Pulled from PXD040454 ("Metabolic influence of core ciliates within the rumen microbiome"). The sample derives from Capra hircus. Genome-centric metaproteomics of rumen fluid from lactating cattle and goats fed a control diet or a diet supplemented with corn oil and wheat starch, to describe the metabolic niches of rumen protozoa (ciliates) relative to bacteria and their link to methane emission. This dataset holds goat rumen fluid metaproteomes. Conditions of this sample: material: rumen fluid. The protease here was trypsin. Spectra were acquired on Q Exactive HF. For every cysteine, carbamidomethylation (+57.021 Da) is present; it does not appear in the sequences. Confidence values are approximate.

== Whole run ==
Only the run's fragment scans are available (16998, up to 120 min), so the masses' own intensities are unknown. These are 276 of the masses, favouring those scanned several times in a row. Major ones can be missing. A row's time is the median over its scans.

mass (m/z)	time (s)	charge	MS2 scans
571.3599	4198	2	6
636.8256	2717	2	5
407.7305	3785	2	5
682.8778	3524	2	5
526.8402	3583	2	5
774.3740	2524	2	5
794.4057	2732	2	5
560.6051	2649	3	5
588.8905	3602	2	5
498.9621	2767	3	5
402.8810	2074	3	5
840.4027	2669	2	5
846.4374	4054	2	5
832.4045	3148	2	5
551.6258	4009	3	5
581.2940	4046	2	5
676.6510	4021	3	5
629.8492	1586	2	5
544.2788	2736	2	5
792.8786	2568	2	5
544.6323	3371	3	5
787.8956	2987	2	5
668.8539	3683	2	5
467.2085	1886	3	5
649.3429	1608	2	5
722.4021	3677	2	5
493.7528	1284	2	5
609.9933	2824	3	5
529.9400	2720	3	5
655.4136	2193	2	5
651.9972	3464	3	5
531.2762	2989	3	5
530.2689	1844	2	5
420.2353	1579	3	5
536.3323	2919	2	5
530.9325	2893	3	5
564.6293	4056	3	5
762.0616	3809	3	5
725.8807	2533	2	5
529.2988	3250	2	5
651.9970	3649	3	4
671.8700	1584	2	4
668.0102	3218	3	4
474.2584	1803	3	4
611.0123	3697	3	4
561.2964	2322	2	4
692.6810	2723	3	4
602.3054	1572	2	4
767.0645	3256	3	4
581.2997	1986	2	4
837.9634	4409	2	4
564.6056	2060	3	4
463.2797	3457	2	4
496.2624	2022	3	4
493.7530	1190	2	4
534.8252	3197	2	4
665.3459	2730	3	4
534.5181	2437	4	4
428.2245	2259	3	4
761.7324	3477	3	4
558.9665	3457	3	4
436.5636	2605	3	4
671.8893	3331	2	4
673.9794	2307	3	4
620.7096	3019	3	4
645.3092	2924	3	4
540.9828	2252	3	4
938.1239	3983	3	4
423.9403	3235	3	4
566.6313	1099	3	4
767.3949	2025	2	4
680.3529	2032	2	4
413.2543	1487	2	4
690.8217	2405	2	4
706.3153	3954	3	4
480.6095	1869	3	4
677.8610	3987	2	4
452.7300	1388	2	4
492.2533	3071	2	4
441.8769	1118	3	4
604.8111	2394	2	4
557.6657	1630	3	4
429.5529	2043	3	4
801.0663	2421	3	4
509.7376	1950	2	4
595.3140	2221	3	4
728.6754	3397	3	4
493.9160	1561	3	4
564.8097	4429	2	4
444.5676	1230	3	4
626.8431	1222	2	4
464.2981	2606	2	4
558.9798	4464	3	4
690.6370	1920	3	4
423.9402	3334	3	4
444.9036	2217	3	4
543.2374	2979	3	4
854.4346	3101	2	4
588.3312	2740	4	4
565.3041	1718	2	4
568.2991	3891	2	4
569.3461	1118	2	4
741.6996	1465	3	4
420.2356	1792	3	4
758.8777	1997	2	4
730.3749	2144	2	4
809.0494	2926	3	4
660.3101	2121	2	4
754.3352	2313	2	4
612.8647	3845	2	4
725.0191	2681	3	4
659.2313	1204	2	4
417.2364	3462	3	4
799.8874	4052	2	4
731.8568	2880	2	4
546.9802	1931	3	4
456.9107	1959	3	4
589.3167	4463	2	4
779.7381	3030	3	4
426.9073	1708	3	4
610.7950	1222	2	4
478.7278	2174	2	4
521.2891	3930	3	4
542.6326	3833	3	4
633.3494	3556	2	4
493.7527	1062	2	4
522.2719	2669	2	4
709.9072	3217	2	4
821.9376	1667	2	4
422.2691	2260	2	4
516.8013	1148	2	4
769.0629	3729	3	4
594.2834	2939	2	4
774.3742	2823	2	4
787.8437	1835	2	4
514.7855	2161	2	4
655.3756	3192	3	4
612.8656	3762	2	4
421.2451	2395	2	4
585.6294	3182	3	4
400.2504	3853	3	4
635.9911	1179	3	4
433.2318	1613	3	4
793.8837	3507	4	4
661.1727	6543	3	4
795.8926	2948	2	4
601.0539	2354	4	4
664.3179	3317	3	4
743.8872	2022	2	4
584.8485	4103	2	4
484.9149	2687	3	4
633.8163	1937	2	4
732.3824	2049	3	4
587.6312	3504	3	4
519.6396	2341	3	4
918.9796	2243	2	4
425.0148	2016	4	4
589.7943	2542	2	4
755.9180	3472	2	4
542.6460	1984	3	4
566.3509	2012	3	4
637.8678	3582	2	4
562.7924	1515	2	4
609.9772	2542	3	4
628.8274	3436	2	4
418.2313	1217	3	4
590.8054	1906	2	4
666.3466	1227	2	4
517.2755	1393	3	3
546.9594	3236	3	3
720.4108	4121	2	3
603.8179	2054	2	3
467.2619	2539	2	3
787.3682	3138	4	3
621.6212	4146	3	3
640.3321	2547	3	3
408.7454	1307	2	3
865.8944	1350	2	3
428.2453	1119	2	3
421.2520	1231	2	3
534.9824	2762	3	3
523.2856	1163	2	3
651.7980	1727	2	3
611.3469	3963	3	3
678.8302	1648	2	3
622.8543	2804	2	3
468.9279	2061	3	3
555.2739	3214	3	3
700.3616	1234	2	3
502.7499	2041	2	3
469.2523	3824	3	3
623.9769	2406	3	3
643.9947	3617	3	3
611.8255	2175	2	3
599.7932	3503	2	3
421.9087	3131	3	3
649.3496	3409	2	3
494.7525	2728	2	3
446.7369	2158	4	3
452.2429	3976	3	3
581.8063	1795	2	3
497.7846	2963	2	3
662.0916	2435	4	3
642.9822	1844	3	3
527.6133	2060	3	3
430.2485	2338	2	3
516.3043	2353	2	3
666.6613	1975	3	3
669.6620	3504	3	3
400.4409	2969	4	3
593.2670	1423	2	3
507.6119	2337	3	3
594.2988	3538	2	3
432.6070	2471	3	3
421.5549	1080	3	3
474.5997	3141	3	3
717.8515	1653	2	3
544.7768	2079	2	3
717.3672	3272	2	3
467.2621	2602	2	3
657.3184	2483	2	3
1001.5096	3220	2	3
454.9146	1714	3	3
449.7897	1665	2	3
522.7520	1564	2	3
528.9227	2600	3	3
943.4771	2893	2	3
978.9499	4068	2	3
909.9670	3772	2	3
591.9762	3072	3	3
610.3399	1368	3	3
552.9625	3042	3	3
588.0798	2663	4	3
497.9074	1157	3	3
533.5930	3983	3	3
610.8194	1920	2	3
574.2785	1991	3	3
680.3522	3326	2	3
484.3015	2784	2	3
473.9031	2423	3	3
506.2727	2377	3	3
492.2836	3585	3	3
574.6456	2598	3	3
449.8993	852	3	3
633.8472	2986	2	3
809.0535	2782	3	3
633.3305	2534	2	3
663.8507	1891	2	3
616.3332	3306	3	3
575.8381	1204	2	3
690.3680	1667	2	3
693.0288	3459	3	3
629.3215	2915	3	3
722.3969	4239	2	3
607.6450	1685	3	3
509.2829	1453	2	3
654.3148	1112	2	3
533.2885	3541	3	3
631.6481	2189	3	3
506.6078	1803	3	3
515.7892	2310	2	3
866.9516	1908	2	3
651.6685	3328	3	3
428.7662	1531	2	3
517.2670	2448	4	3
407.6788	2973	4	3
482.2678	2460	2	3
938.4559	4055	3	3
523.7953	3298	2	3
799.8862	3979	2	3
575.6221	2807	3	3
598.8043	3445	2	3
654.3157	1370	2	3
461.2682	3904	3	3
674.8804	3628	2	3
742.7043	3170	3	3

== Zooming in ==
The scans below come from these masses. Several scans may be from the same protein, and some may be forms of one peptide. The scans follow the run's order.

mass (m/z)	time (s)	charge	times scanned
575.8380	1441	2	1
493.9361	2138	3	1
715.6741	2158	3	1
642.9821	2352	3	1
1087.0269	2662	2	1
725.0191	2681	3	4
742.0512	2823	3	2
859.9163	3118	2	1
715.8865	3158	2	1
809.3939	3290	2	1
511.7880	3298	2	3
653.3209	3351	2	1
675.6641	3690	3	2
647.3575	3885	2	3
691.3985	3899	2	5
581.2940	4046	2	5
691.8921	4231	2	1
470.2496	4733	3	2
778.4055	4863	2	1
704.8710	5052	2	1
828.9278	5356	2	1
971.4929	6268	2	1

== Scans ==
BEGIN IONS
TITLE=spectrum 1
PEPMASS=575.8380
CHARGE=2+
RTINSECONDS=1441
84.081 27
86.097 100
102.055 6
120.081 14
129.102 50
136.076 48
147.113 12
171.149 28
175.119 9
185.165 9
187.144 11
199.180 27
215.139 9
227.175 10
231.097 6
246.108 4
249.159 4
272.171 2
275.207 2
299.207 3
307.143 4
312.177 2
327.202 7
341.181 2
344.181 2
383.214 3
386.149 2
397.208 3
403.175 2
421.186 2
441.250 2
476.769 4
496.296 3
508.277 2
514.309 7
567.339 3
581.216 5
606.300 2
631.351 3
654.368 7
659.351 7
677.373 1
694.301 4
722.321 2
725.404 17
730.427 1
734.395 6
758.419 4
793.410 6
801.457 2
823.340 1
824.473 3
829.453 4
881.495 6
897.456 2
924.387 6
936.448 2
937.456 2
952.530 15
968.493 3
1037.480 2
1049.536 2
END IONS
Fragment matches:
m/z 175.119: y1
m/z 312.177: y2
m/z 383.214: y3
m/z 496.296: y4
m/z 567.339: y5
m/z 654.368: y6
m/z 725.404: y7
m/z 824.473: y8
m/z 881.495: y9
m/z 441.250: y9²⁺
m/z 952.530: y10
m/z 476.769: y10²⁺
m/z 327.202: b4
m/z 171.149: a2
m/z 299.207: a4
m/z 86.097: immonium L/I
Ranked matches:
- VVAGVASALAHR - high, 99%

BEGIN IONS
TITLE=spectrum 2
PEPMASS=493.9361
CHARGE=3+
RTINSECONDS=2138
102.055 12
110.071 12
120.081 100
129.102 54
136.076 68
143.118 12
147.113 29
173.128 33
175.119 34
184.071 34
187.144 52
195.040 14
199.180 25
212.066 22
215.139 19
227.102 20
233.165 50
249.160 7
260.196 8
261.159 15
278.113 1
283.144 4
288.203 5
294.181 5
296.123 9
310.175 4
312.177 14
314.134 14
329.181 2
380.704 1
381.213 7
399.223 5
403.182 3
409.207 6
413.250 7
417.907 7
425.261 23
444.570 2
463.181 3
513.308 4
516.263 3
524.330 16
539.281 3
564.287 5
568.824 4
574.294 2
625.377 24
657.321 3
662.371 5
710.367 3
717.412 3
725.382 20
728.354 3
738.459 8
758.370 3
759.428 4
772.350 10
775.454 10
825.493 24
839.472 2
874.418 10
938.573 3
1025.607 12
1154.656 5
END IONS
Fragment matches:
m/z 175.119: y1
m/z 312.177: y2
m/z 425.261: y3
m/z 524.330: y4
m/z 625.377: y5
m/z 738.459: y6
m/z 825.493: y7
m/z 413.250: y7²⁺
m/z 938.573: y8
m/z 1025.607: y9
m/z 513.308: y9²⁺
m/z 1154.656: y10
m/z 417.907: y11³⁺
m/z 568.824: y10-H2O²⁺
m/z 212.066: b2-NH3
m/z 296.123: int PES-H2O
m/z 314.134: int PES
m/z 102.055: immonium E
m/z 110.071: immonium H
Ranked matches:
- NNPESISLTVLHR - high, 99%

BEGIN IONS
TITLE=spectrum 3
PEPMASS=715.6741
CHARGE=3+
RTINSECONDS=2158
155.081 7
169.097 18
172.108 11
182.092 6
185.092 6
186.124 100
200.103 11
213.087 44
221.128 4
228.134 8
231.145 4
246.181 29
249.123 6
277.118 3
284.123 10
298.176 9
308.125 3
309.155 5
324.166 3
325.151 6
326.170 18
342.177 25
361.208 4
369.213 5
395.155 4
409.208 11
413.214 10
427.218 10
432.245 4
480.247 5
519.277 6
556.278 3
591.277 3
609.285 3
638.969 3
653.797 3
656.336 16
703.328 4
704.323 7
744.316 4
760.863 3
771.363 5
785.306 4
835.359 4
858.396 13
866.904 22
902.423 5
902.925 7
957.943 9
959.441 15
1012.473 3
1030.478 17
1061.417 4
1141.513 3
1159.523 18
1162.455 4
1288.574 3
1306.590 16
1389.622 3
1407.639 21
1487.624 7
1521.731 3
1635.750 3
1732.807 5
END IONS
Fragment matches:
m/z 246.181: y2
m/z 361.208: y3
m/z 432.245: y4
m/z 519.277: y5
m/z 656.336: y6
m/z 771.363: y7
m/z 858.396: y8
m/z 959.441: y9
m/z 1030.478: y10
m/z 1159.523: y11
m/z 1306.590: y12
m/z 653.797: y12²⁺
m/z 1407.639: y13
m/z 704.323: y13²⁺
m/z 760.863: y14²⁺
m/z 1635.750: y15
m/z 1732.807: y16
m/z 866.904: y16²⁺
m/z 902.423: y17²⁺
m/z 342.177: b3
m/z 413.214: b4
m/z 1012.473: y10-H2O
m/z 1141.513: y11-H2O
m/z 1288.574: y12-H2O
m/z 1389.622: y13-H2O
m/z 957.943: y18-NH3²⁺
m/z 324.166: b3-H2O
m/z 325.151: b3-NH3
m/z 186.124: a2
m/z 169.097: int AP
m/z 172.108: int QA-CO
m/z 185.092: int PD-CO
m/z 200.103: int QA
m/z 213.087: int PD
m/z 221.128: int TF-CO
m/z 228.134: int VQ
m/z 249.123: int TF
m/z 277.118: int FE
m/z 284.123: int APD
m/z 326.170: int PDI
m/z 427.218: int PDIT
m/z 703.328: int PDITFE
m/z 902.925: y17²⁺ isotope
Ranked matches:
- NVQAPDITFEATSDHSADVK - high, 99%

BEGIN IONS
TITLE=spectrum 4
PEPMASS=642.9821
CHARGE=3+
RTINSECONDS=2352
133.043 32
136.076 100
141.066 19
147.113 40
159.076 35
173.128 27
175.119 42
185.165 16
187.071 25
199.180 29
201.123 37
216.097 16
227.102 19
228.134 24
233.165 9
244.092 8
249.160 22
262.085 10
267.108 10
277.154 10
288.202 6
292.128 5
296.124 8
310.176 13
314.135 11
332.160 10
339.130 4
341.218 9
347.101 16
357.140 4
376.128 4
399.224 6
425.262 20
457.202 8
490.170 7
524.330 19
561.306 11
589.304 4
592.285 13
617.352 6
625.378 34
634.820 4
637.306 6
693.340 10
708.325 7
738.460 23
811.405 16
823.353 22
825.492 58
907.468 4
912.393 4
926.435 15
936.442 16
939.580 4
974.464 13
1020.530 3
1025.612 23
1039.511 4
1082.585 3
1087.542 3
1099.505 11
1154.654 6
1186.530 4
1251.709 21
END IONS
Against scan 2, the neutral mass is about 447.14 Da heavier. The peaks in common include scan 2's y1, y3, y4, y5, y6, y7, y9 and y10.
Fragment matches:
m/z 175.119: y1
m/z 425.262: y3
m/z 524.330: y4
m/z 625.378: y5
m/z 738.460: y6
m/z 825.492: y7
m/z 1025.612: y9
m/z 1154.654: y10
m/z 1251.709: y11
m/z 187.071: b2
m/z 347.101: b3
m/z 617.352: y11-H2O²⁺
m/z 159.076: a2
m/z 637.306: precursor-NH3³⁺
m/z 296.124: int PES-H2O
m/z 314.135: int PES
m/z 376.128: int CTN
m/z 490.170: int CTNN
m/z 133.043: immonium C(cam)
Ranked matches:
- GECTNNPESISLTVLHR - high, 98%

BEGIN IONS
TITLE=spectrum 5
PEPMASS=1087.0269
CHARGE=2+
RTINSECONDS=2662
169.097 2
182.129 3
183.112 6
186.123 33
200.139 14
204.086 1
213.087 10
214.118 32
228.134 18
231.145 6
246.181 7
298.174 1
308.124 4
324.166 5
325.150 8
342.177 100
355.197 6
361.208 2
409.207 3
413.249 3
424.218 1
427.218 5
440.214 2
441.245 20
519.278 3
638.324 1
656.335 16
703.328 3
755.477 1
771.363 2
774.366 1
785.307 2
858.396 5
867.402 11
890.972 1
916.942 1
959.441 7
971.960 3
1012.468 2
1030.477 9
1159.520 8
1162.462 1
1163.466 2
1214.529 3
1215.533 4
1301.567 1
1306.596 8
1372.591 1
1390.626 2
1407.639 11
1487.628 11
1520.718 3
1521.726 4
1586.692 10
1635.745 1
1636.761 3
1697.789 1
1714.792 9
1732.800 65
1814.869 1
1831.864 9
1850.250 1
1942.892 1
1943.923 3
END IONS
Fragment matches:
m/z 246.181: y2
m/z 361.208: y3
m/z 519.278: y5
m/z 656.335: y6
m/z 771.363: y7
m/z 858.396: y8
m/z 959.441: y9
m/z 1030.477: y10
m/z 1159.520: y11
m/z 1306.596: y12
m/z 1407.639: y13
m/z 1520.718: y14
m/z 1635.745: y15
m/z 1732.800: y16
m/z 1831.864: y17
m/z 214.118: b2
m/z 342.177: b3
m/z 441.245: b4
m/z 638.324: y6-H2O
m/z 1012.468: y10-H2O
m/z 1714.792: y16-H2O
m/z 1942.892: y18-NH3
m/z 971.960: y18-NH3²⁺
m/z 324.166: b3-H2O
m/z 325.150: b3-NH3
m/z 424.218: b4-NH3
m/z 1636.761: b15-H2O
m/z 186.123: a2
m/z 413.249: a4
m/z 200.139: int VQ-CO
m/z 213.087: int PD
m/z 228.134: int VQ
m/z 427.218: int PDIT
m/z 440.214: int QVPD
m/z 703.328: int PDITFE
m/z 1521.726: y14 isotope
Ranked matches:
- NVQVPDITFEATSDHSADVK - high, 99%

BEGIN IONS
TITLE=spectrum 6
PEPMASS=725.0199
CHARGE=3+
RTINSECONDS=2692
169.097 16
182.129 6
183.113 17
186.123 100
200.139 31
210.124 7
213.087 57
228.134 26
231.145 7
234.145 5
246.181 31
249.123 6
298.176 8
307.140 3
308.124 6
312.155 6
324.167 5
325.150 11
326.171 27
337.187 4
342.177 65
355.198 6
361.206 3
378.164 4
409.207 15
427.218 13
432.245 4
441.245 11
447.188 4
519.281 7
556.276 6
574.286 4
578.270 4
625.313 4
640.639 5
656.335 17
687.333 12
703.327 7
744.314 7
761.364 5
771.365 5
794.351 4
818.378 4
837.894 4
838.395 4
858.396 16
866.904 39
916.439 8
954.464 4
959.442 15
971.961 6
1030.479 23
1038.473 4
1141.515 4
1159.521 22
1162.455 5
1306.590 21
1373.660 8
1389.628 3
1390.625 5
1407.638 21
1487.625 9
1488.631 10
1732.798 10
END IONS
Same neutral mass as scan 5, at another charge. The peaks in common include that scan's y7, y8, y9, y10, y11, y12, y13 and y16.
Fragment matches:
m/z 246.181: y2
m/z 361.206: y3
m/z 432.245: y4
m/z 519.281: y5
m/z 656.335: y6
m/z 771.365: y7
m/z 858.396: y8
m/z 959.442: y9
m/z 1030.479: y10
m/z 1159.521: y11
m/z 1306.590: y12
m/z 1407.638: y13
m/z 818.378: y15²⁺
m/z 1732.798: y16
m/z 866.904: y16²⁺
m/z 916.439: y17²⁺
m/z 342.177: b3
m/z 441.245: b4
m/z 1141.515: y11-H2O
m/z 1389.628: y13-H2O
m/z 971.961: y18-NH3²⁺
m/z 324.167: b3-H2O
m/z 325.150: b3-NH3
m/z 186.123: a2
m/z 200.139: int VQ-CO
m/z 213.087: int PD
m/z 228.134: int VQ
m/z 249.123: int TF
m/z 312.155: int VPD
m/z 326.171: int PDI
m/z 378.164: int TFE
m/z 427.218: int PDIT
m/z 574.286: int PDITF
m/z 703.327: int PDITFE
m/z 1390.625: y13-H2O isotope
Ranked matches:
- NVQVPDITFEATSDHSADVK - high, 99%

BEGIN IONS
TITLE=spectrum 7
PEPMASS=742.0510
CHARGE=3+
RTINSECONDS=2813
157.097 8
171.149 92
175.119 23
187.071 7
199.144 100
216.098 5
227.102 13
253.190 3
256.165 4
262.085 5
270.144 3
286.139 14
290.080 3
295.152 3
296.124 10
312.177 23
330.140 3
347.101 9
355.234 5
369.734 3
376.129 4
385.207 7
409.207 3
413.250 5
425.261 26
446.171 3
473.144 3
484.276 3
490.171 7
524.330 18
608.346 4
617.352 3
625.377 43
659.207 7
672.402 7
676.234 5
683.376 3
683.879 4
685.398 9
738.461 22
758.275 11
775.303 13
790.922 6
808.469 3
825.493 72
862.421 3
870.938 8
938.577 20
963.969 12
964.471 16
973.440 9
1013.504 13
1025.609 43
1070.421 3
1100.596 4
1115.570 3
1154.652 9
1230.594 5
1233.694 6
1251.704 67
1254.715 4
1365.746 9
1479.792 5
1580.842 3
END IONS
Relative to scan 4, this peptide measures about 297.21 Da heavier. Shared peaks include that scan's y3, y4, y5, y6, y7, y9, y10 and y11. Moved by the same mass: scan 4's b2 to 484.276 (b5 here).
Fragment matches:
m/z 175.119: y1
m/z 312.177: y2
m/z 425.261: y3
m/z 524.330: y4
m/z 625.377: y5
m/z 738.461: y6
m/z 369.734: y6²⁺
m/z 825.493: y7
m/z 413.250: y7²⁺
m/z 938.577: y8
m/z 1025.609: y9
m/z 1154.652: y10
m/z 1251.704: y11
m/z 1365.746: y12
m/z 683.376: y12²⁺
m/z 1479.792: y13
m/z 1580.842: y14
m/z 790.922: y14²⁺
m/z 870.938: y15²⁺
m/z 963.969: y17²⁺
m/z 1013.504: y18²⁺
m/z 199.144: b2
m/z 355.234: b4
m/z 484.276: b5
m/z 973.440: b9
m/z 295.152: y2-NH3
m/z 608.346: y5-NH3
m/z 808.469: y7-NH3
m/z 1233.694: y11-H2O
m/z 617.352: y11-H2O²⁺
m/z 862.421: y15-NH3²⁺
m/z 171.149: a2
m/z 157.097: int VG
m/z 187.071: int GE
m/z 216.098: int TN
m/z 227.102: int PE
m/z 256.165: int VVG
m/z 262.085: int CT
m/z 286.139: int VGE
m/z 290.080: int EC
m/z 330.140: int TNN
m/z 347.101: int GEC
m/z 376.129: int CTN
m/z 385.207: int VVGE
m/z 446.171: int VGEC
m/z 490.171: int CTNN
m/z 683.879: y12²⁺ isotope
m/z 964.471: y17²⁺ isotope
Ranked matches:
- VVVGECTNNPESISLTVLHR - high, 99%

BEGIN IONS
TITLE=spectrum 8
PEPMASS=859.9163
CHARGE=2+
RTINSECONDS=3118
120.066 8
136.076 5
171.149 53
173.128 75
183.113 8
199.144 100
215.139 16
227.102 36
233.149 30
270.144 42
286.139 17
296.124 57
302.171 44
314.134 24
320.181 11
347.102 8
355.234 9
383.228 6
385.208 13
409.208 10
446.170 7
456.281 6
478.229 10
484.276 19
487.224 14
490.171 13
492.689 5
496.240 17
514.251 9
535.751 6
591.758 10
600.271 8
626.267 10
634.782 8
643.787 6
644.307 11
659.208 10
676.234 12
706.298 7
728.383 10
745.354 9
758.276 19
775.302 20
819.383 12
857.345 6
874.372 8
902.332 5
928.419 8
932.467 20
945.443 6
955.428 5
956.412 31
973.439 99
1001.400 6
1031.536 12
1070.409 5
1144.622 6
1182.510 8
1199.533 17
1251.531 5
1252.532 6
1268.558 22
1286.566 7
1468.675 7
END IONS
Relative to scan 7, the neutral mass is about 505.31 Da lighter. Shared peaks include that scan's b2, b4, b5 and b9. Shifted by that mass: that scan's y5 to 120.066 (y1 here), y6 to 233.149 (y2 here), y7 to 320.181 (y3 here).
Fragment matches:
m/z 120.066: y1
m/z 233.149: y2
m/z 320.181: y3
m/z 199.144: b2
m/z 355.234: b4
m/z 484.276: b5
m/z 644.307: b6
m/z 745.354: b7
m/z 973.439: b9
m/z 1199.533: b11
m/z 1286.566: b12
m/z 215.139: y2-H2O
m/z 302.171: y3-H2O
m/z 728.383: y7-H2O
m/z 955.428: b9-H2O
m/z 956.412: b9-NH3
m/z 1182.510: b11-NH3
m/z 1268.558: b12-H2O
m/z 1468.675: b14-H2O
m/z 171.149: a2
m/z 456.281: a5
m/z 945.443: a9
m/z 227.102: int PE
m/z 286.139: int VGE
m/z 296.124: int PES-H2O
m/z 314.134: int PES
m/z 347.102: int GEC
m/z 385.208: int VVGE
m/z 446.170: int VGEC
m/z 490.171: int CTNN
m/z 514.251: int PESIS
Ranked matches:
- VVVGECTNNPESISLT - high, 99%

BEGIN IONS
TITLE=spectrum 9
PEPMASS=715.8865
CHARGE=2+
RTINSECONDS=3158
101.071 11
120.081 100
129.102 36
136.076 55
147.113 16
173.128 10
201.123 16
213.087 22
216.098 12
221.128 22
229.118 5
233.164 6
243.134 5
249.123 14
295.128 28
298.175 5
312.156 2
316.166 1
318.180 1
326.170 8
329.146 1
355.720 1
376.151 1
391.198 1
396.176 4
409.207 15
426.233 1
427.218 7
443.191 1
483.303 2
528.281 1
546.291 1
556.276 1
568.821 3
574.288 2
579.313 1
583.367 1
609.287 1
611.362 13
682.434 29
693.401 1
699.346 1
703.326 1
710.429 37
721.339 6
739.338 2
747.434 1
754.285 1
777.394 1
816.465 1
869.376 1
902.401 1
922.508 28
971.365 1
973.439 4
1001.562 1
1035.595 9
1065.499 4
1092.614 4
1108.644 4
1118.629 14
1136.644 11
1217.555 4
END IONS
Fragment matches:
m/z 295.128: y2
m/z 396.176: y3
m/z 721.339: y6
m/z 483.303: b4
m/z 611.362: b5
m/z 710.429: b6
m/z 355.720: b6²⁺
m/z 922.508: b8
m/z 1035.595: b9
m/z 1136.644: b10
m/z 568.821: b10²⁺
m/z 703.326: y6-H2O
m/z 693.401: b6-NH3
m/z 1118.629: b10-H2O
m/z 583.367: a5
m/z 682.434: a6
m/z 1108.644: a10
m/z 201.123: int DI-CO
m/z 213.087: int PD
m/z 221.128: int TF-CO
m/z 229.118: int DI
m/z 249.123: int TF
m/z 312.156: int VPD
m/z 326.170: int PDI
m/z 427.218: int PDIT
m/z 574.288: int PDITF
m/z 101.071: immonium Q
m/z 120.081: immonium F
Ranked matches:
- IRNVQVPDITFE - high, 99%

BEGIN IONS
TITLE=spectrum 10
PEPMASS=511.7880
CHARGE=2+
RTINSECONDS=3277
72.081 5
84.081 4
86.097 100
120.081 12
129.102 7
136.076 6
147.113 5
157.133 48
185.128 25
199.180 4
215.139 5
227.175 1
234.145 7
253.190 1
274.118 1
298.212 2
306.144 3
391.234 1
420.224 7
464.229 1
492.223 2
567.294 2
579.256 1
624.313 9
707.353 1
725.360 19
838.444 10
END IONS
Fragment matches:
m/z 147.113: y1
m/z 234.145: y2
m/z 420.224: y3
m/z 567.294: y4
m/z 624.313: y5
m/z 725.360: y6
m/z 838.444: y7
m/z 185.128: b2
m/z 298.212: b3
m/z 129.102: y1-H2O
m/z 707.353: y6-H2O
m/z 157.133: a2
m/z 199.180: int LI-CO
m/z 215.139: int IT
m/z 227.175: int LI
m/z 274.118: int WS
m/z 306.144: int TGF
m/z 492.223: int TGFW
m/z 84.081: immonium K-NH3
m/z 86.097: immonium L/I
m/z 120.081: immonium F
Ranked matches:
- ALITGFWSK - high, 99%

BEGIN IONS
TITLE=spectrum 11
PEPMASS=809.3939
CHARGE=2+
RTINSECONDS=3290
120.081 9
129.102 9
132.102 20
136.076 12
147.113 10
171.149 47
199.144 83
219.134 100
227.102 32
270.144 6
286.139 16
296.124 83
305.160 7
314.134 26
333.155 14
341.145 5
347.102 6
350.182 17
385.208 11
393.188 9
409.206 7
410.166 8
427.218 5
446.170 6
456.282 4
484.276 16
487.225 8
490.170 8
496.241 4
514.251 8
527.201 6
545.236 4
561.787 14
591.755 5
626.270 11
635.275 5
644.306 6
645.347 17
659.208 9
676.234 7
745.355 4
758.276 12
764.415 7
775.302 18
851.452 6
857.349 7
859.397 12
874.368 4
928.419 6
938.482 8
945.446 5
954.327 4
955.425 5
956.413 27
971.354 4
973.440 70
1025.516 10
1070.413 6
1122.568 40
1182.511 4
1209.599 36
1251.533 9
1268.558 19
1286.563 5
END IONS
Compared with scan 8, the neutral mass is about 101.04 Da lighter. Shared peaks include that scan's b2, b5, b6, b7, b9 and b12. Shifted by that mass: scan 8's y2 to 132.102 (y1 here), y3 to 219.134 (y2 here).
Fragment matches:
m/z 132.102: y1
m/z 219.134: y2
m/z 645.347: y6
m/z 199.144: b2
m/z 484.276: b5
m/z 644.306: b6
m/z 745.355: b7
m/z 859.397: b8
m/z 973.440: b9
m/z 1286.563: b12
m/z 955.425: b9-H2O
m/z 956.413: b9-NH3
m/z 1182.511: b11-NH3
m/z 1268.558: b12-H2O
m/z 171.149: a2
m/z 456.282: a5
m/z 945.446: a9
m/z 227.102: int PE
m/z 286.139: int VGE
m/z 296.124: int PES-H2O
m/z 314.134: int PES
m/z 341.145: int NPE
m/z 347.102: int GEC
m/z 385.208: int VVGE
m/z 427.218: int PESI
m/z 446.170: int VGEC
m/z 490.170: int CTNN
m/z 514.251: int PESIS
Ranked matches:
- VVVGECTNNPESISL - high, 99%

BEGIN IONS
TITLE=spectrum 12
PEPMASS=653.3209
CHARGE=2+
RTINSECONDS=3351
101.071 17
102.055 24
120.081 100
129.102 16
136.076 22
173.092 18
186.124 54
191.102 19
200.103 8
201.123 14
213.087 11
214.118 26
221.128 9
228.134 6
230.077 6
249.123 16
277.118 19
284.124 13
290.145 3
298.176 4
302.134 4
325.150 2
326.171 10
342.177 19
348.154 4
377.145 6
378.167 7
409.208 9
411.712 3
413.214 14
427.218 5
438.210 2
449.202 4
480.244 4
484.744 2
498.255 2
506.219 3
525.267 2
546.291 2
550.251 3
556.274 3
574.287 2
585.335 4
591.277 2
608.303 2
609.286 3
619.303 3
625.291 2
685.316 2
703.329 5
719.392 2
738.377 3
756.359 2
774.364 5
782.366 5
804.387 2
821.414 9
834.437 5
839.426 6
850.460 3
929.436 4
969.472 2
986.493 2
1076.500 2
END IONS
Compared with scan 3, this peptide measures about 839.37 Da lighter. Recurring here: scan 3's b3 and b4. Moved by the same mass: scan 3's y10 to 191.102 (y2 here).
Fragment matches:
m/z 191.102: y2
m/z 214.118: b2
m/z 342.177: b3
m/z 413.214: b4
m/z 625.291: b6
m/z 738.377: b7
m/z 839.426: b8
m/z 986.493: b9
m/z 102.055: y1-H2O
m/z 173.092: y2-H2O
m/z 302.134: y3-H2O
m/z 449.202: y4-H2O
m/z 550.251: y5-H2O
m/z 325.150: b3-NH3
m/z 821.414: b8-H2O
m/z 969.472: b9-NH3
m/z 186.124: a2
m/z 200.103: int QA
m/z 213.087: int PD
m/z 221.128: int TF-CO
m/z 228.134: int VQ
m/z 249.123: int TF
m/z 277.118: int FE
m/z 284.124: int APD
m/z 326.171: int PDI
m/z 348.154: int FEA
m/z 378.167: int TFE
m/z 427.218: int PDIT
m/z 574.287: int PDITF
m/z 703.329: int PDITFE
m/z 101.071: immonium Q
m/z 120.081: immonium F
Ranked matches:
- NVQAPDITFEAT - high, 99%

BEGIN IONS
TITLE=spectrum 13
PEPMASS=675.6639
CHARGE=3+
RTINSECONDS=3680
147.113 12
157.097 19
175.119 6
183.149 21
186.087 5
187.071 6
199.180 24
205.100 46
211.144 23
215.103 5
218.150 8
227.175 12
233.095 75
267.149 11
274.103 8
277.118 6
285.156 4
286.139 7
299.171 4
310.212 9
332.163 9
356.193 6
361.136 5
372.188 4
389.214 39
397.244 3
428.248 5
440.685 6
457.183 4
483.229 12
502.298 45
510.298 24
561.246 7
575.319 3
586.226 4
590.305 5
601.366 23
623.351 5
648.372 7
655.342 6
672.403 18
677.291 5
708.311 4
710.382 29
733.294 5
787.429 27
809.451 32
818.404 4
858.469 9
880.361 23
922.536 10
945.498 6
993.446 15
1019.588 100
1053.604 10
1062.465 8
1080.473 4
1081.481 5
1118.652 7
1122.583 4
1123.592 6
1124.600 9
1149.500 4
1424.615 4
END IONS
Fragment matches:
m/z 147.113: y1
m/z 218.150: y2
m/z 389.214: y4
m/z 502.298: y5
m/z 601.366: y6
m/z 672.403: y7
m/z 787.429: y8
m/z 858.469: y9
m/z 945.498: y10
m/z 561.246: b4
m/z 708.311: b5
m/z 880.361: b7
m/z 440.685: b7²⁺
m/z 993.446: b8
m/z 1080.473: b9
m/z 677.291: b12²⁺
m/z 1424.615: b13
m/z 372.188: y4-NH3
m/z 1062.465: b9-H2O
m/z 1149.500: b10-H2O
m/z 267.149: a2
m/z 274.103: int SAD
m/z 285.156: int LGN
m/z 286.139: int GDL
m/z 356.193: int LGNA
m/z 361.136: int SSAD
m/z 457.183: int HFGD
m/z 1081.481: b9 isotope
Ranked matches:
- FFEHFGDLSSADAVLGNAK - high, 99%

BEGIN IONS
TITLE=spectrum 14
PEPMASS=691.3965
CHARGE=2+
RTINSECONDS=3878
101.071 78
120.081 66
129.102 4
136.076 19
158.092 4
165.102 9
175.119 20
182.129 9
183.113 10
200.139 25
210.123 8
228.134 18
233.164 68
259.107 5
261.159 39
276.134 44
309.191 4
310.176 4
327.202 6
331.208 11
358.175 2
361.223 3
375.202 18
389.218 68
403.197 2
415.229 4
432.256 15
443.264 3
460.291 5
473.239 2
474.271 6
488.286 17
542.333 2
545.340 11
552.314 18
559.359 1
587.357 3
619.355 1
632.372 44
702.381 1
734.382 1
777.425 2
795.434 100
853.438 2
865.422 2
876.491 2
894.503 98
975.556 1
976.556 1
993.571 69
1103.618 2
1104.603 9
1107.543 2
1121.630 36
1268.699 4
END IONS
Fragment matches:
m/z 175.119: y1
m/z 331.208: y3
m/z 432.256: y4
m/z 545.340: y5
m/z 632.372: y6
m/z 795.434: y7
m/z 894.503: y8
m/z 993.571: y9
m/z 1121.630: y10
m/z 1268.699: y11
m/z 261.159: b2
m/z 389.218: b3
m/z 488.286: b4
m/z 587.357: b5
m/z 158.092: y1-NH3
m/z 415.229: y4-NH3
m/z 777.425: y7-H2O
m/z 876.491: y8-H2O
m/z 975.556: y9-H2O
m/z 1103.618: y10-H2O
m/z 1104.603: y10-NH3
m/z 552.314: y10-H2O²⁺
m/z 233.164: a2
m/z 361.223: a3
m/z 460.291: a4
m/z 559.359: a5
m/z 200.139: int QV-CO
m/z 228.134: int QV
m/z 276.134: int FQ
m/z 327.202: int QVV
m/z 375.202: int FQV
m/z 474.271: int FQVV
m/z 101.071: immonium Q
m/z 120.081: immonium F
m/z 136.076: immonium Y
m/z 976.556: y9-H2O isotope
Ranked matches:
- IFQVVYSLTGVR - high, 99%

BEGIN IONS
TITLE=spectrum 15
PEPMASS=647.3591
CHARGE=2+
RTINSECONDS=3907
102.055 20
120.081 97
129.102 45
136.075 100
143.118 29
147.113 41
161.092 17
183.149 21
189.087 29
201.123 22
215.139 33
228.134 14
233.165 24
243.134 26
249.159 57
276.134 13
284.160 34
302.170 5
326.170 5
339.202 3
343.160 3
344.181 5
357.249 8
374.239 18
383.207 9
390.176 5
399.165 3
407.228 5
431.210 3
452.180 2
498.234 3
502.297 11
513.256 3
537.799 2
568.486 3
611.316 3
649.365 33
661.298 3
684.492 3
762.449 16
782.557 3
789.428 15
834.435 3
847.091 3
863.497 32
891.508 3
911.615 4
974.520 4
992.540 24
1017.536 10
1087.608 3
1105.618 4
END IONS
Fragment matches:
m/z 147.113: y1
m/z 374.239: y3
m/z 502.297: y4
m/z 649.365: y5
m/z 762.449: y6
m/z 863.497: y7
m/z 992.540: y8
m/z 1105.618: y9
m/z 189.087: b2
m/z 302.170: b3
m/z 431.210: b4
m/z 129.102: y1-H2O
m/z 974.520: y8-H2O
m/z 1087.608: y9-H2O
m/z 284.160: b3-H2O
m/z 161.092: a2
m/z 215.139: int TL
m/z 228.134: int NL
m/z 243.134: int LE
m/z 276.134: int FQ
m/z 326.170: int TLE-H2O
m/z 344.181: int TLE
m/z 390.176: int FQN
m/z 102.055: immonium E
m/z 120.081: immonium F
Ranked matches:
- STLETIFQNLK - high, 99%

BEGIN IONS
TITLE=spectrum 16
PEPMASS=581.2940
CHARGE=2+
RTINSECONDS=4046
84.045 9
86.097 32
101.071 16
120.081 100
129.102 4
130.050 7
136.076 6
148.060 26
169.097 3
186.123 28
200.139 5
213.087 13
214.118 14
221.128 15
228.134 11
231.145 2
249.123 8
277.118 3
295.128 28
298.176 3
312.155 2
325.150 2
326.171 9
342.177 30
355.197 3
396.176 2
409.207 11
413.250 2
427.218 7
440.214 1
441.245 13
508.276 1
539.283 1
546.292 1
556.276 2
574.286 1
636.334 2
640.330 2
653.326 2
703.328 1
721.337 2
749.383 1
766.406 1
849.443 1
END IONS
Relative to scan 9, this peptide measures about 269.18 Da lighter. Shared peaks include that scan's y2, y3 and y6. Moved by the same mass: that scan's b4 to 214.118 (b2 here), b5 to 342.177 (b3 here), b6 to 441.245 (b4 here), b8 to 653.326 (b6 here), b9 to 766.406 (b7 here).
Fragment matches:
m/z 148.060: y1
m/z 295.128: y2
m/z 396.176: y3
m/z 721.337: y6
m/z 214.118: b2
m/z 342.177: b3
m/z 441.245: b4
m/z 653.326: b6
m/z 766.406: b7
m/z 130.050: y1-H2O
m/z 277.118: y2-H2O
m/z 703.328: y6-H2O
m/z 325.150: b3-NH3
m/z 749.383: b7-NH3
m/z 849.443: b8-H2O
m/z 186.123: a2
m/z 413.250: a4
m/z 200.139: int VQ-CO
m/z 213.087: int PD
m/z 221.128: int TF-CO
m/z 228.134: int VQ
m/z 249.123: int TF
m/z 312.155: int VPD
m/z 326.171: int PDI
m/z 427.218: int PDIT
m/z 440.214: int QVPD
m/z 574.286: int PDITF
m/z 84.045: immonium E-H2O
m/z 86.097: immonium L/I
m/z 101.071: immonium Q
m/z 120.081: immonium F
Ranked matches:
- NVQVPDITFE - high, 99%

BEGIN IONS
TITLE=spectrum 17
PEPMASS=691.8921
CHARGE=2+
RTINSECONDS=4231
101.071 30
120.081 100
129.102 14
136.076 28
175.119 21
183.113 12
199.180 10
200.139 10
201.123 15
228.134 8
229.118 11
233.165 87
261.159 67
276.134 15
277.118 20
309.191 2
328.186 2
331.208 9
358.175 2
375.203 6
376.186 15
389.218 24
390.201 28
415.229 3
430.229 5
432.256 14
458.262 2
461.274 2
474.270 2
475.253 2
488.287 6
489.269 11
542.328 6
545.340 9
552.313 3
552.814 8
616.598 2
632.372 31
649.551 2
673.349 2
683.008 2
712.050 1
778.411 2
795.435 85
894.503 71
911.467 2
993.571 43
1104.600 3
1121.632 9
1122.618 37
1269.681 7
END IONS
Compared with scan 14, this peptide measures about 0.99 Da heavier. Recurring here: scan 14's y1, y3, y4, y5, y6, y7, y8 and y9. Moved by the same mass: scan 14's b3 to 390.201, b4 to 489.269, y10 to 1122.618, y11 to 1269.681.
Fragment matches:
m/z 175.119: y1
m/z 331.208: y3
m/z 432.256: y4
m/z 545.340: y5
m/z 632.372: y6
m/z 795.435: y7
m/z 894.503: y8
m/z 993.571: y9
m/z 1122.618: y10
m/z 1269.681: y11
m/z 261.159: b2
m/z 390.201: b3
m/z 489.269: b4
m/z 415.229: y4-NH3
m/z 778.411: y7-NH3
m/z 389.218: y7-H2O²⁺
m/z 488.287: y9-H2O²⁺
m/z 1104.600: y10-H2O
m/z 233.165: a2
m/z 461.274: a4
m/z 183.113: int SL-H2O
m/z 201.123: int SL
m/z 229.118: int Q(+0.98)V
m/z 277.118: int FQ(+0.98)
m/z 328.186: int Q(+0.98)VV
m/z 376.186: int FQ(+0.98)V
m/z 475.253: int FQ(+0.98)VV
m/z 120.081: immonium F
m/z 136.076: immonium Y
Ranked matches:
- IFQ(+0.98)VVYSLTGVR - fairly high, 90%
- IFQVVYSLTGVR at M+1 - very low, 5%
The extra dalton could be deamidation or an isotope peak.

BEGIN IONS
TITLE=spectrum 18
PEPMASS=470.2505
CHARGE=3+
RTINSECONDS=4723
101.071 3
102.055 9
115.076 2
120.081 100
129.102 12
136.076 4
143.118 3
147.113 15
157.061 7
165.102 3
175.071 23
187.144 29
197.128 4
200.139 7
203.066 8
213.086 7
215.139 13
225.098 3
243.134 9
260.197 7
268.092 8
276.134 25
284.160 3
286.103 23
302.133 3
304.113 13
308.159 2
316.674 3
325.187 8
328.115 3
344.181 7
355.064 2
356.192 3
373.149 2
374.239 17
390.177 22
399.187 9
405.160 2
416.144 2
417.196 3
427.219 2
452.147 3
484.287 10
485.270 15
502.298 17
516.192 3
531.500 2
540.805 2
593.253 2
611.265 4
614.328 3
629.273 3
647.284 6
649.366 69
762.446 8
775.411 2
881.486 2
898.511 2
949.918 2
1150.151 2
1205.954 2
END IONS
Against scan 15, this peptide measures about 115.03 Da heavier. Shared peaks include that scan's y1, y3, y4, y5 and y6. Moved by the same mass: scan 15's b2 to 304.113 (b3 here), b3 to 417.196 (b4 here).
Fragment matches:
m/z 147.113: y1
m/z 260.197: y2
m/z 374.239: y3
m/z 502.298: y4
m/z 649.366: y5
m/z 325.187: y5²⁺
m/z 762.446: y6
m/z 203.066: b2
m/z 304.113: b3
m/z 417.196: b4
m/z 647.284: b6
m/z 129.102: y1-H2O
m/z 484.287: y4-H2O
m/z 485.270: y4-NH3
m/z 316.674: y5-NH3²⁺
m/z 286.103: b3-H2O
m/z 399.187: b4-H2O
m/z 629.273: b6-H2O
m/z 175.071: a2
m/z 187.144: int TL-CO
m/z 197.128: int TL-H2O
m/z 215.139: int TL
m/z 243.134: int LE
m/z 276.134: int FQ
m/z 344.181: int TLE
m/z 356.192: int QNL
m/z 390.177: int FQN
m/z 101.071: immonium Q
m/z 102.055: immonium E
m/z 120.081: immonium F
Ranked matches:
- DSTLETIFQNLK - high, 99%

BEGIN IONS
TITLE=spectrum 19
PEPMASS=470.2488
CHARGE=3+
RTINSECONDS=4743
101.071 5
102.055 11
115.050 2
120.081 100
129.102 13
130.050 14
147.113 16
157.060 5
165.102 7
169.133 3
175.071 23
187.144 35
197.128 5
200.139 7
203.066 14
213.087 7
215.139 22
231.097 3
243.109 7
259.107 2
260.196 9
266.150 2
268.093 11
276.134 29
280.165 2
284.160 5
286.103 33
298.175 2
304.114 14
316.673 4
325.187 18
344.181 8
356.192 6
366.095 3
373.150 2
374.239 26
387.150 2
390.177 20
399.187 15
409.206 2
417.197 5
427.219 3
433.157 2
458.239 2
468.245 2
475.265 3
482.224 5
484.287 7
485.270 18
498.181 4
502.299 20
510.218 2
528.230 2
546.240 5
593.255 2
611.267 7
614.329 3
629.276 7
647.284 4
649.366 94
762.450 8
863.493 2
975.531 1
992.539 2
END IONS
Same precursor as scan 18 and at about the same time. Recurring here: scan 18's b6, y1, y2, y3, y4, y5, y5²⁺ and y6.
Fragment matches:
m/z 147.113: y1
m/z 260.196: y2
m/z 374.239: y3
m/z 502.299: y4
m/z 649.366: y5
m/z 325.187: y5²⁺
m/z 762.450: y6
m/z 863.493: y7
m/z 992.539: y8
m/z 203.066: b2
m/z 304.114: b3
m/z 417.197: b4
m/z 546.240: b5
m/z 647.284: b6
m/z 129.102: y1-H2O
m/z 484.287: y4-H2O
m/z 485.270: y4-NH3
m/z 316.673: y5-NH3²⁺
m/z 286.103: b3-H2O
m/z 399.187: b4-H2O
m/z 528.230: b5-H2O
m/z 629.276: b6-H2O
m/z 175.071: a2
m/z 187.144: int TL-CO
m/z 197.128: int TL-H2O
m/z 213.087: int ET-H2O
m/z 215.139: int TL
m/z 231.097: int ET
m/z 243.109: int QN
m/z 276.134: int FQ
m/z 344.181: int TLE
m/z 356.192: int QNL
m/z 390.177: int FQN
m/z 101.071: immonium Q
m/z 102.055: immonium E
m/z 120.081: immonium F
Ranked matches:
- DSTLETIFQNLK - high, 99%

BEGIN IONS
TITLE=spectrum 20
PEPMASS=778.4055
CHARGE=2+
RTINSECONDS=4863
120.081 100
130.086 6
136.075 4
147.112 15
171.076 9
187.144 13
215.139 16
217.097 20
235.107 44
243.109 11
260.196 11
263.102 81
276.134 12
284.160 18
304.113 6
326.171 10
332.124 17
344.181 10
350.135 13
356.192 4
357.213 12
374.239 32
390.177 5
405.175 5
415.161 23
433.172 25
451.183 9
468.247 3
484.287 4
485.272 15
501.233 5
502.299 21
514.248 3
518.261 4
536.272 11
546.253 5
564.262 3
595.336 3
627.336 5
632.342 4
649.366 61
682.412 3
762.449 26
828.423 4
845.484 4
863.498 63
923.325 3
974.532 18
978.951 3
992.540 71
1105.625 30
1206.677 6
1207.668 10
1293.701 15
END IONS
Compared with scan 18, the neutral mass is about 147.07 Da heavier. Shared peaks include that scan's y1, y2, y3, y4, y5 and y6. Shifted by that mass: that scan's b2 to 350.135 (b3 here), b3 to 451.183 (b4 here), b4 to 564.262 (b5 here).
Fragment matches:
m/z 147.112: y1
m/z 260.196: y2
m/z 374.239: y3
m/z 502.299: y4
m/z 649.366: y5
m/z 762.449: y6
m/z 863.498: y7
m/z 992.540: y8
m/z 1105.625: y9
m/z 1206.677: y10
m/z 1293.701: y11
m/z 263.102: b2
m/z 350.135: b3
m/z 451.183: b4
m/z 564.262: b5
m/z 130.086: y1-NH3
m/z 357.213: y3-NH3
m/z 484.287: y4-H2O
m/z 485.272: y4-NH3
m/z 632.342: y5-NH3
m/z 845.484: y7-H2O
m/z 974.532: y8-H2O
m/z 332.124: b3-H2O
m/z 433.172: b4-H2O
m/z 546.253: b5-H2O
m/z 235.107: a2
m/z 536.272: a5
m/z 187.144: int TL-CO
m/z 215.139: int TL
m/z 243.109: int QN
m/z 276.134: int FQ
m/z 304.113: int DST
m/z 326.171: int TLE-H2O
m/z 344.181: int TLE
m/z 356.192: int QNL
m/z 390.177: int FQN
m/z 120.081: immonium F
Ranked matches:
- FDSTLETIFQNLK - high, 99%

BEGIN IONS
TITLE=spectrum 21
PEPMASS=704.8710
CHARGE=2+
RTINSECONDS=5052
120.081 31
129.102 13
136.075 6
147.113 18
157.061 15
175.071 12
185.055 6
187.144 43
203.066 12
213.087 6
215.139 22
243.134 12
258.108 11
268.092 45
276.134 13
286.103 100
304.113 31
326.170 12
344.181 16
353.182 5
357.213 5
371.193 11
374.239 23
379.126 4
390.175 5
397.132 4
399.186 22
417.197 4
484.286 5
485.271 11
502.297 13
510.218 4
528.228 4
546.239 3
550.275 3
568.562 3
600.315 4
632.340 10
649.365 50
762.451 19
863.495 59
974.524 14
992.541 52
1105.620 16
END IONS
Same neutral mass as scan 18, at another charge, but 5 min later. The peaks in common include scan 18's b2, b3, b4, y1, y3, y4, y5 and y6.
Fragment matches:
m/z 147.113: y1
m/z 374.239: y3
m/z 502.297: y4
m/z 649.365: y5
m/z 762.451: y6
m/z 863.495: y7
m/z 992.541: y8
m/z 1105.620: y9
m/z 203.066: b2
m/z 304.113: b3
m/z 417.197: b4
m/z 546.239: b5
m/z 129.102: y1-H2O
m/z 357.213: y3-NH3
m/z 484.286: y4-H2O
m/z 485.271: y4-NH3
m/z 632.340: y5-NH3
m/z 974.524: y8-H2O
m/z 185.055: b2-H2O
m/z 286.103: b3-H2O
m/z 399.186: b4-H2O
m/z 528.228: b5-H2O
m/z 175.071: a2
m/z 187.144: int TL-CO
m/z 215.139: int TL
m/z 243.134: int LE
m/z 276.134: int FQ
m/z 326.170: int TLE-H2O
m/z 344.181: int TLE
m/z 390.175: int FQN
m/z 120.081: immonium F
Ranked matches:
- DSTLETIFQNLK - high, 99%

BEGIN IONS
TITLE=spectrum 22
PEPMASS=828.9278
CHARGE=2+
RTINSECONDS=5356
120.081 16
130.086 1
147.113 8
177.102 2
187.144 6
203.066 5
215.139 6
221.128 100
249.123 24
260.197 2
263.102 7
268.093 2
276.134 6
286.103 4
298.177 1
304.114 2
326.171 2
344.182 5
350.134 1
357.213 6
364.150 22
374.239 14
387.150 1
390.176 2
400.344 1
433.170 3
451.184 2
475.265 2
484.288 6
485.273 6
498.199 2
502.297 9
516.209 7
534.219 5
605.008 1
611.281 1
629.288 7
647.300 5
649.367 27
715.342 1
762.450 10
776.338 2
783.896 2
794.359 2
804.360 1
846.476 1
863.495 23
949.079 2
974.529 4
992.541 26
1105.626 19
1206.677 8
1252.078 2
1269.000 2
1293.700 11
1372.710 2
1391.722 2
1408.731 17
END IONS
Compared with scan 20, this peptide measures about 101.04 Da heavier. Recurring here: scan 20's y4, y5, y6, y7, y8, y9, y10 and y11. Shifted by that mass: scan 20's b2 to 364.150 (b3 here), b3 to 451.184 (b4 here).
Fragment matches:
m/z 147.113: y1
m/z 260.197: y2
m/z 374.239: y3
m/z 502.297: y4
m/z 649.367: y5
m/z 762.450: y6
m/z 863.495: y7
m/z 992.541: y8
m/z 1105.626: y9
m/z 1206.677: y10
m/z 1293.700: y11
m/z 1408.731: y12
m/z 249.123: b2
m/z 364.150: b3
m/z 451.184: b4
m/z 794.359: b7
m/z 130.086: y1-NH3
m/z 357.213: y3-NH3
m/z 484.288: y4-H2O
m/z 485.273: y4-NH3
m/z 846.476: y7-NH3
m/z 974.529: y8-H2O
m/z 433.170: b4-H2O
m/z 534.219: b5-H2O
m/z 647.300: b6-H2O
m/z 776.338: b7-H2O
m/z 221.128: a2
m/z 187.144: int TL-CO
m/z 203.066: int DS
m/z 215.139: int TL
m/z 263.102: int FD
m/z 276.134: int FQ
m/z 286.103: int DST-H2O
m/z 304.114: int DST
m/z 326.171: int TLE-H2O
m/z 344.182: int TLE
m/z 350.134: int FDS
m/z 390.176: int FQN
m/z 120.081: immonium F
Ranked matches:
- TFDSTLETIFQNLK - high, 99%

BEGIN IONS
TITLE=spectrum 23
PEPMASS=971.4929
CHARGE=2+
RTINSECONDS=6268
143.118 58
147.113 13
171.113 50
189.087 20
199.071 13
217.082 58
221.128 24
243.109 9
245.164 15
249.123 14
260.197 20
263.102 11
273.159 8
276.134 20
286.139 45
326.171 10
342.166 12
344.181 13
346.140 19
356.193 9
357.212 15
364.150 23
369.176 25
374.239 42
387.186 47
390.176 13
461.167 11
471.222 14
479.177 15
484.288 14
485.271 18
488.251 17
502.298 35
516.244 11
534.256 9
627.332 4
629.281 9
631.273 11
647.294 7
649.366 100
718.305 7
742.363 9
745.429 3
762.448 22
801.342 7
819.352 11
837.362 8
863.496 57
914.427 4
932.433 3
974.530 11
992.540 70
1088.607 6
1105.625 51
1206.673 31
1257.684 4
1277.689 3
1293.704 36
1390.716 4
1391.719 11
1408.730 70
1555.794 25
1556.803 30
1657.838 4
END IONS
Relative to scan 22, the neutral mass is about 285.13 Da heavier. Shared peaks include scan 22's y5, y6, y7, y8, y9, y10, y11 and y12. Moved by the same mass: scan 22's b2 to 534.256 (b5 here).
Fragment matches:
m/z 147.113: y1
m/z 260.197: y2
m/z 374.239: y3
m/z 502.298: y4
m/z 649.366: y5
m/z 762.448: y6
m/z 863.496: y7
m/z 992.540: y8
m/z 1105.625: y9
m/z 1206.673: y10
m/z 1293.704: y11
m/z 1408.730: y12
m/z 1555.794: y13
m/z 171.113: b2
m/z 286.139: b3
m/z 387.186: b4
m/z 534.256: b5
m/z 837.362: b8
m/z 357.212: y3-NH3
m/z 484.288: y4-H2O
m/z 485.271: y4-NH3
m/z 745.429: y6-NH3
m/z 974.530: y8-H2O
m/z 1088.607: y9-NH3
m/z 1390.716: y12-H2O
m/z 369.176: b4-H2O
m/z 516.244: b5-H2O
m/z 631.273: b6-H2O
m/z 718.305: b7-H2O
m/z 819.352: b8-H2O
m/z 932.433: b9-H2O
m/z 143.118: a2
m/z 189.087: int ST
m/z 199.071: int DT-H2O
m/z 217.082: int DT
m/z 221.128: int TF-CO
m/z 243.109: int QN
m/z 249.123: int TF
m/z 263.102: int FD
m/z 276.134: int FQ
m/z 326.171: int TLE-H2O
m/z 344.181: int TLE
m/z 346.140: int DTF-H2O
m/z 356.193: int QNL
m/z 364.150: int DTF
m/z 390.176: int FQN
m/z 479.177: int DTFD
m/z 1556.803: y13 isotope
Ranked matches:
- GLDTFDSTLETIFQNLK - high, 99%

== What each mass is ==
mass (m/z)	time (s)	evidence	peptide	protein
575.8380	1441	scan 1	VVAGVASALAHR	HBBC (or a close relative)
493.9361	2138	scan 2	NNPESISLTVLHR	Lipid-binding serum glycoprotein N-terminal domain-containing protein (A0A452FIU2)
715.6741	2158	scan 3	NVQAPDITFEATSDHSADVK	a variant or close relative of Lipid-binding serum glycoprotein N-terminal domain-containing protein (A0A452FIU2)
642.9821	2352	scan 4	GECTNNPESISLTVLHR	Lipid-binding serum glycoprotein N-terminal domain-containing protein (A0A452FIU2)
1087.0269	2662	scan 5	NVQVPDITFEATSDHSADVK	Lipid-binding serum glycoprotein N-terminal domain-containing protein (A0A452FIU2)
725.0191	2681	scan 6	NVQVPDITFEATSDHSADVK	Lipid-binding serum glycoprotein N-terminal domain-containing protein (A0A452FIU2)
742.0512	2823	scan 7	VVVGECTNNPESISLTVLHR	Lipid-binding serum glycoprotein N-terminal domain-containing protein (A0A452FIU2)
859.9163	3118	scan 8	VVVGECTNNPESISLT	Lipid-binding serum glycoprotein N-terminal domain-containing protein (A0A452FIU2)
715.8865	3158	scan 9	IRNVQVPDITFE	Lipid-binding serum glycoprotein N-terminal domain-containing protein (A0A452FIU2)
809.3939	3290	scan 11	VVVGECTNNPESISL	Lipid-binding serum glycoprotein N-terminal domain-containing protein (A0A452FIU2)
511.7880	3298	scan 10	ALITGFWSK	HBBC (or a close relative)
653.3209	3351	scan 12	NVQAPDITFEAT	a variant or close relative of Lipid-binding serum glycoprotein N-terminal domain-containing protein (A0A452FIU2)
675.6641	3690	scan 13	FFEHFGDLSSADAVLGNAK	HBBC (or a close relative)
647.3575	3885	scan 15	STLETIFQNLK	Lipid-binding serum glycoprotein N-terminal domain-containing protein (A0A452FIU2)
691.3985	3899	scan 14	IFQVVYSLTGVR	Lipid-binding serum glycoprotein N-terminal domain-containing protein (A0A452FIU2)
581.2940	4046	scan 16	NVQVPDITFE	Lipid-binding serum glycoprotein N-terminal domain-containing protein (A0A452FIU2)
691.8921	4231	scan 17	IFQ(+0.98)VVYSLTGVR	Lipid-binding serum glycoprotein N-terminal domain-containing protein (A0A452FIU2)
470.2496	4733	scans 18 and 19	DSTLETIFQNLK	Lipid-binding serum glycoprotein N-terminal domain-containing protein (A0A452FIU2)
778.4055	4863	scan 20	FDSTLETIFQNLK	Lipid-binding serum glycoprotein N-terminal domain-containing protein (A0A452FIU2)
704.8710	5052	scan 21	DSTLETIFQNLK	Lipid-binding serum glycoprotein N-terminal domain-containing protein (A0A452FIU2)
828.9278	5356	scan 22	TFDSTLETIFQNLK	Lipid-binding serum glycoprotein N-terminal domain-containing protein (A0A452FIU2)
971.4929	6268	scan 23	GLDTFDSTLETIFQNLK	Lipid-binding serum glycoprotein N-terminal domain-containing protein (A0A452FIU2)

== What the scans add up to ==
- Scans 1, 10 and 13: 3 peptides of Hemoglobin subunit beta-C (HBBC, P02078). These scans cover residues 5-13, 37-55 and 129-140 of its 142 residues.
- Scans 2, 3, 4, 5, 6, 7, 8, 9, 11, 12, 14, 15, 16, 17, 18, 19, 20, 21, 22 and 23: 16 peptides of Lipid-binding serum glycoprotein N-terminal domain-containing protein (LOC102170799, A0A452FIU2) or of its close relatives.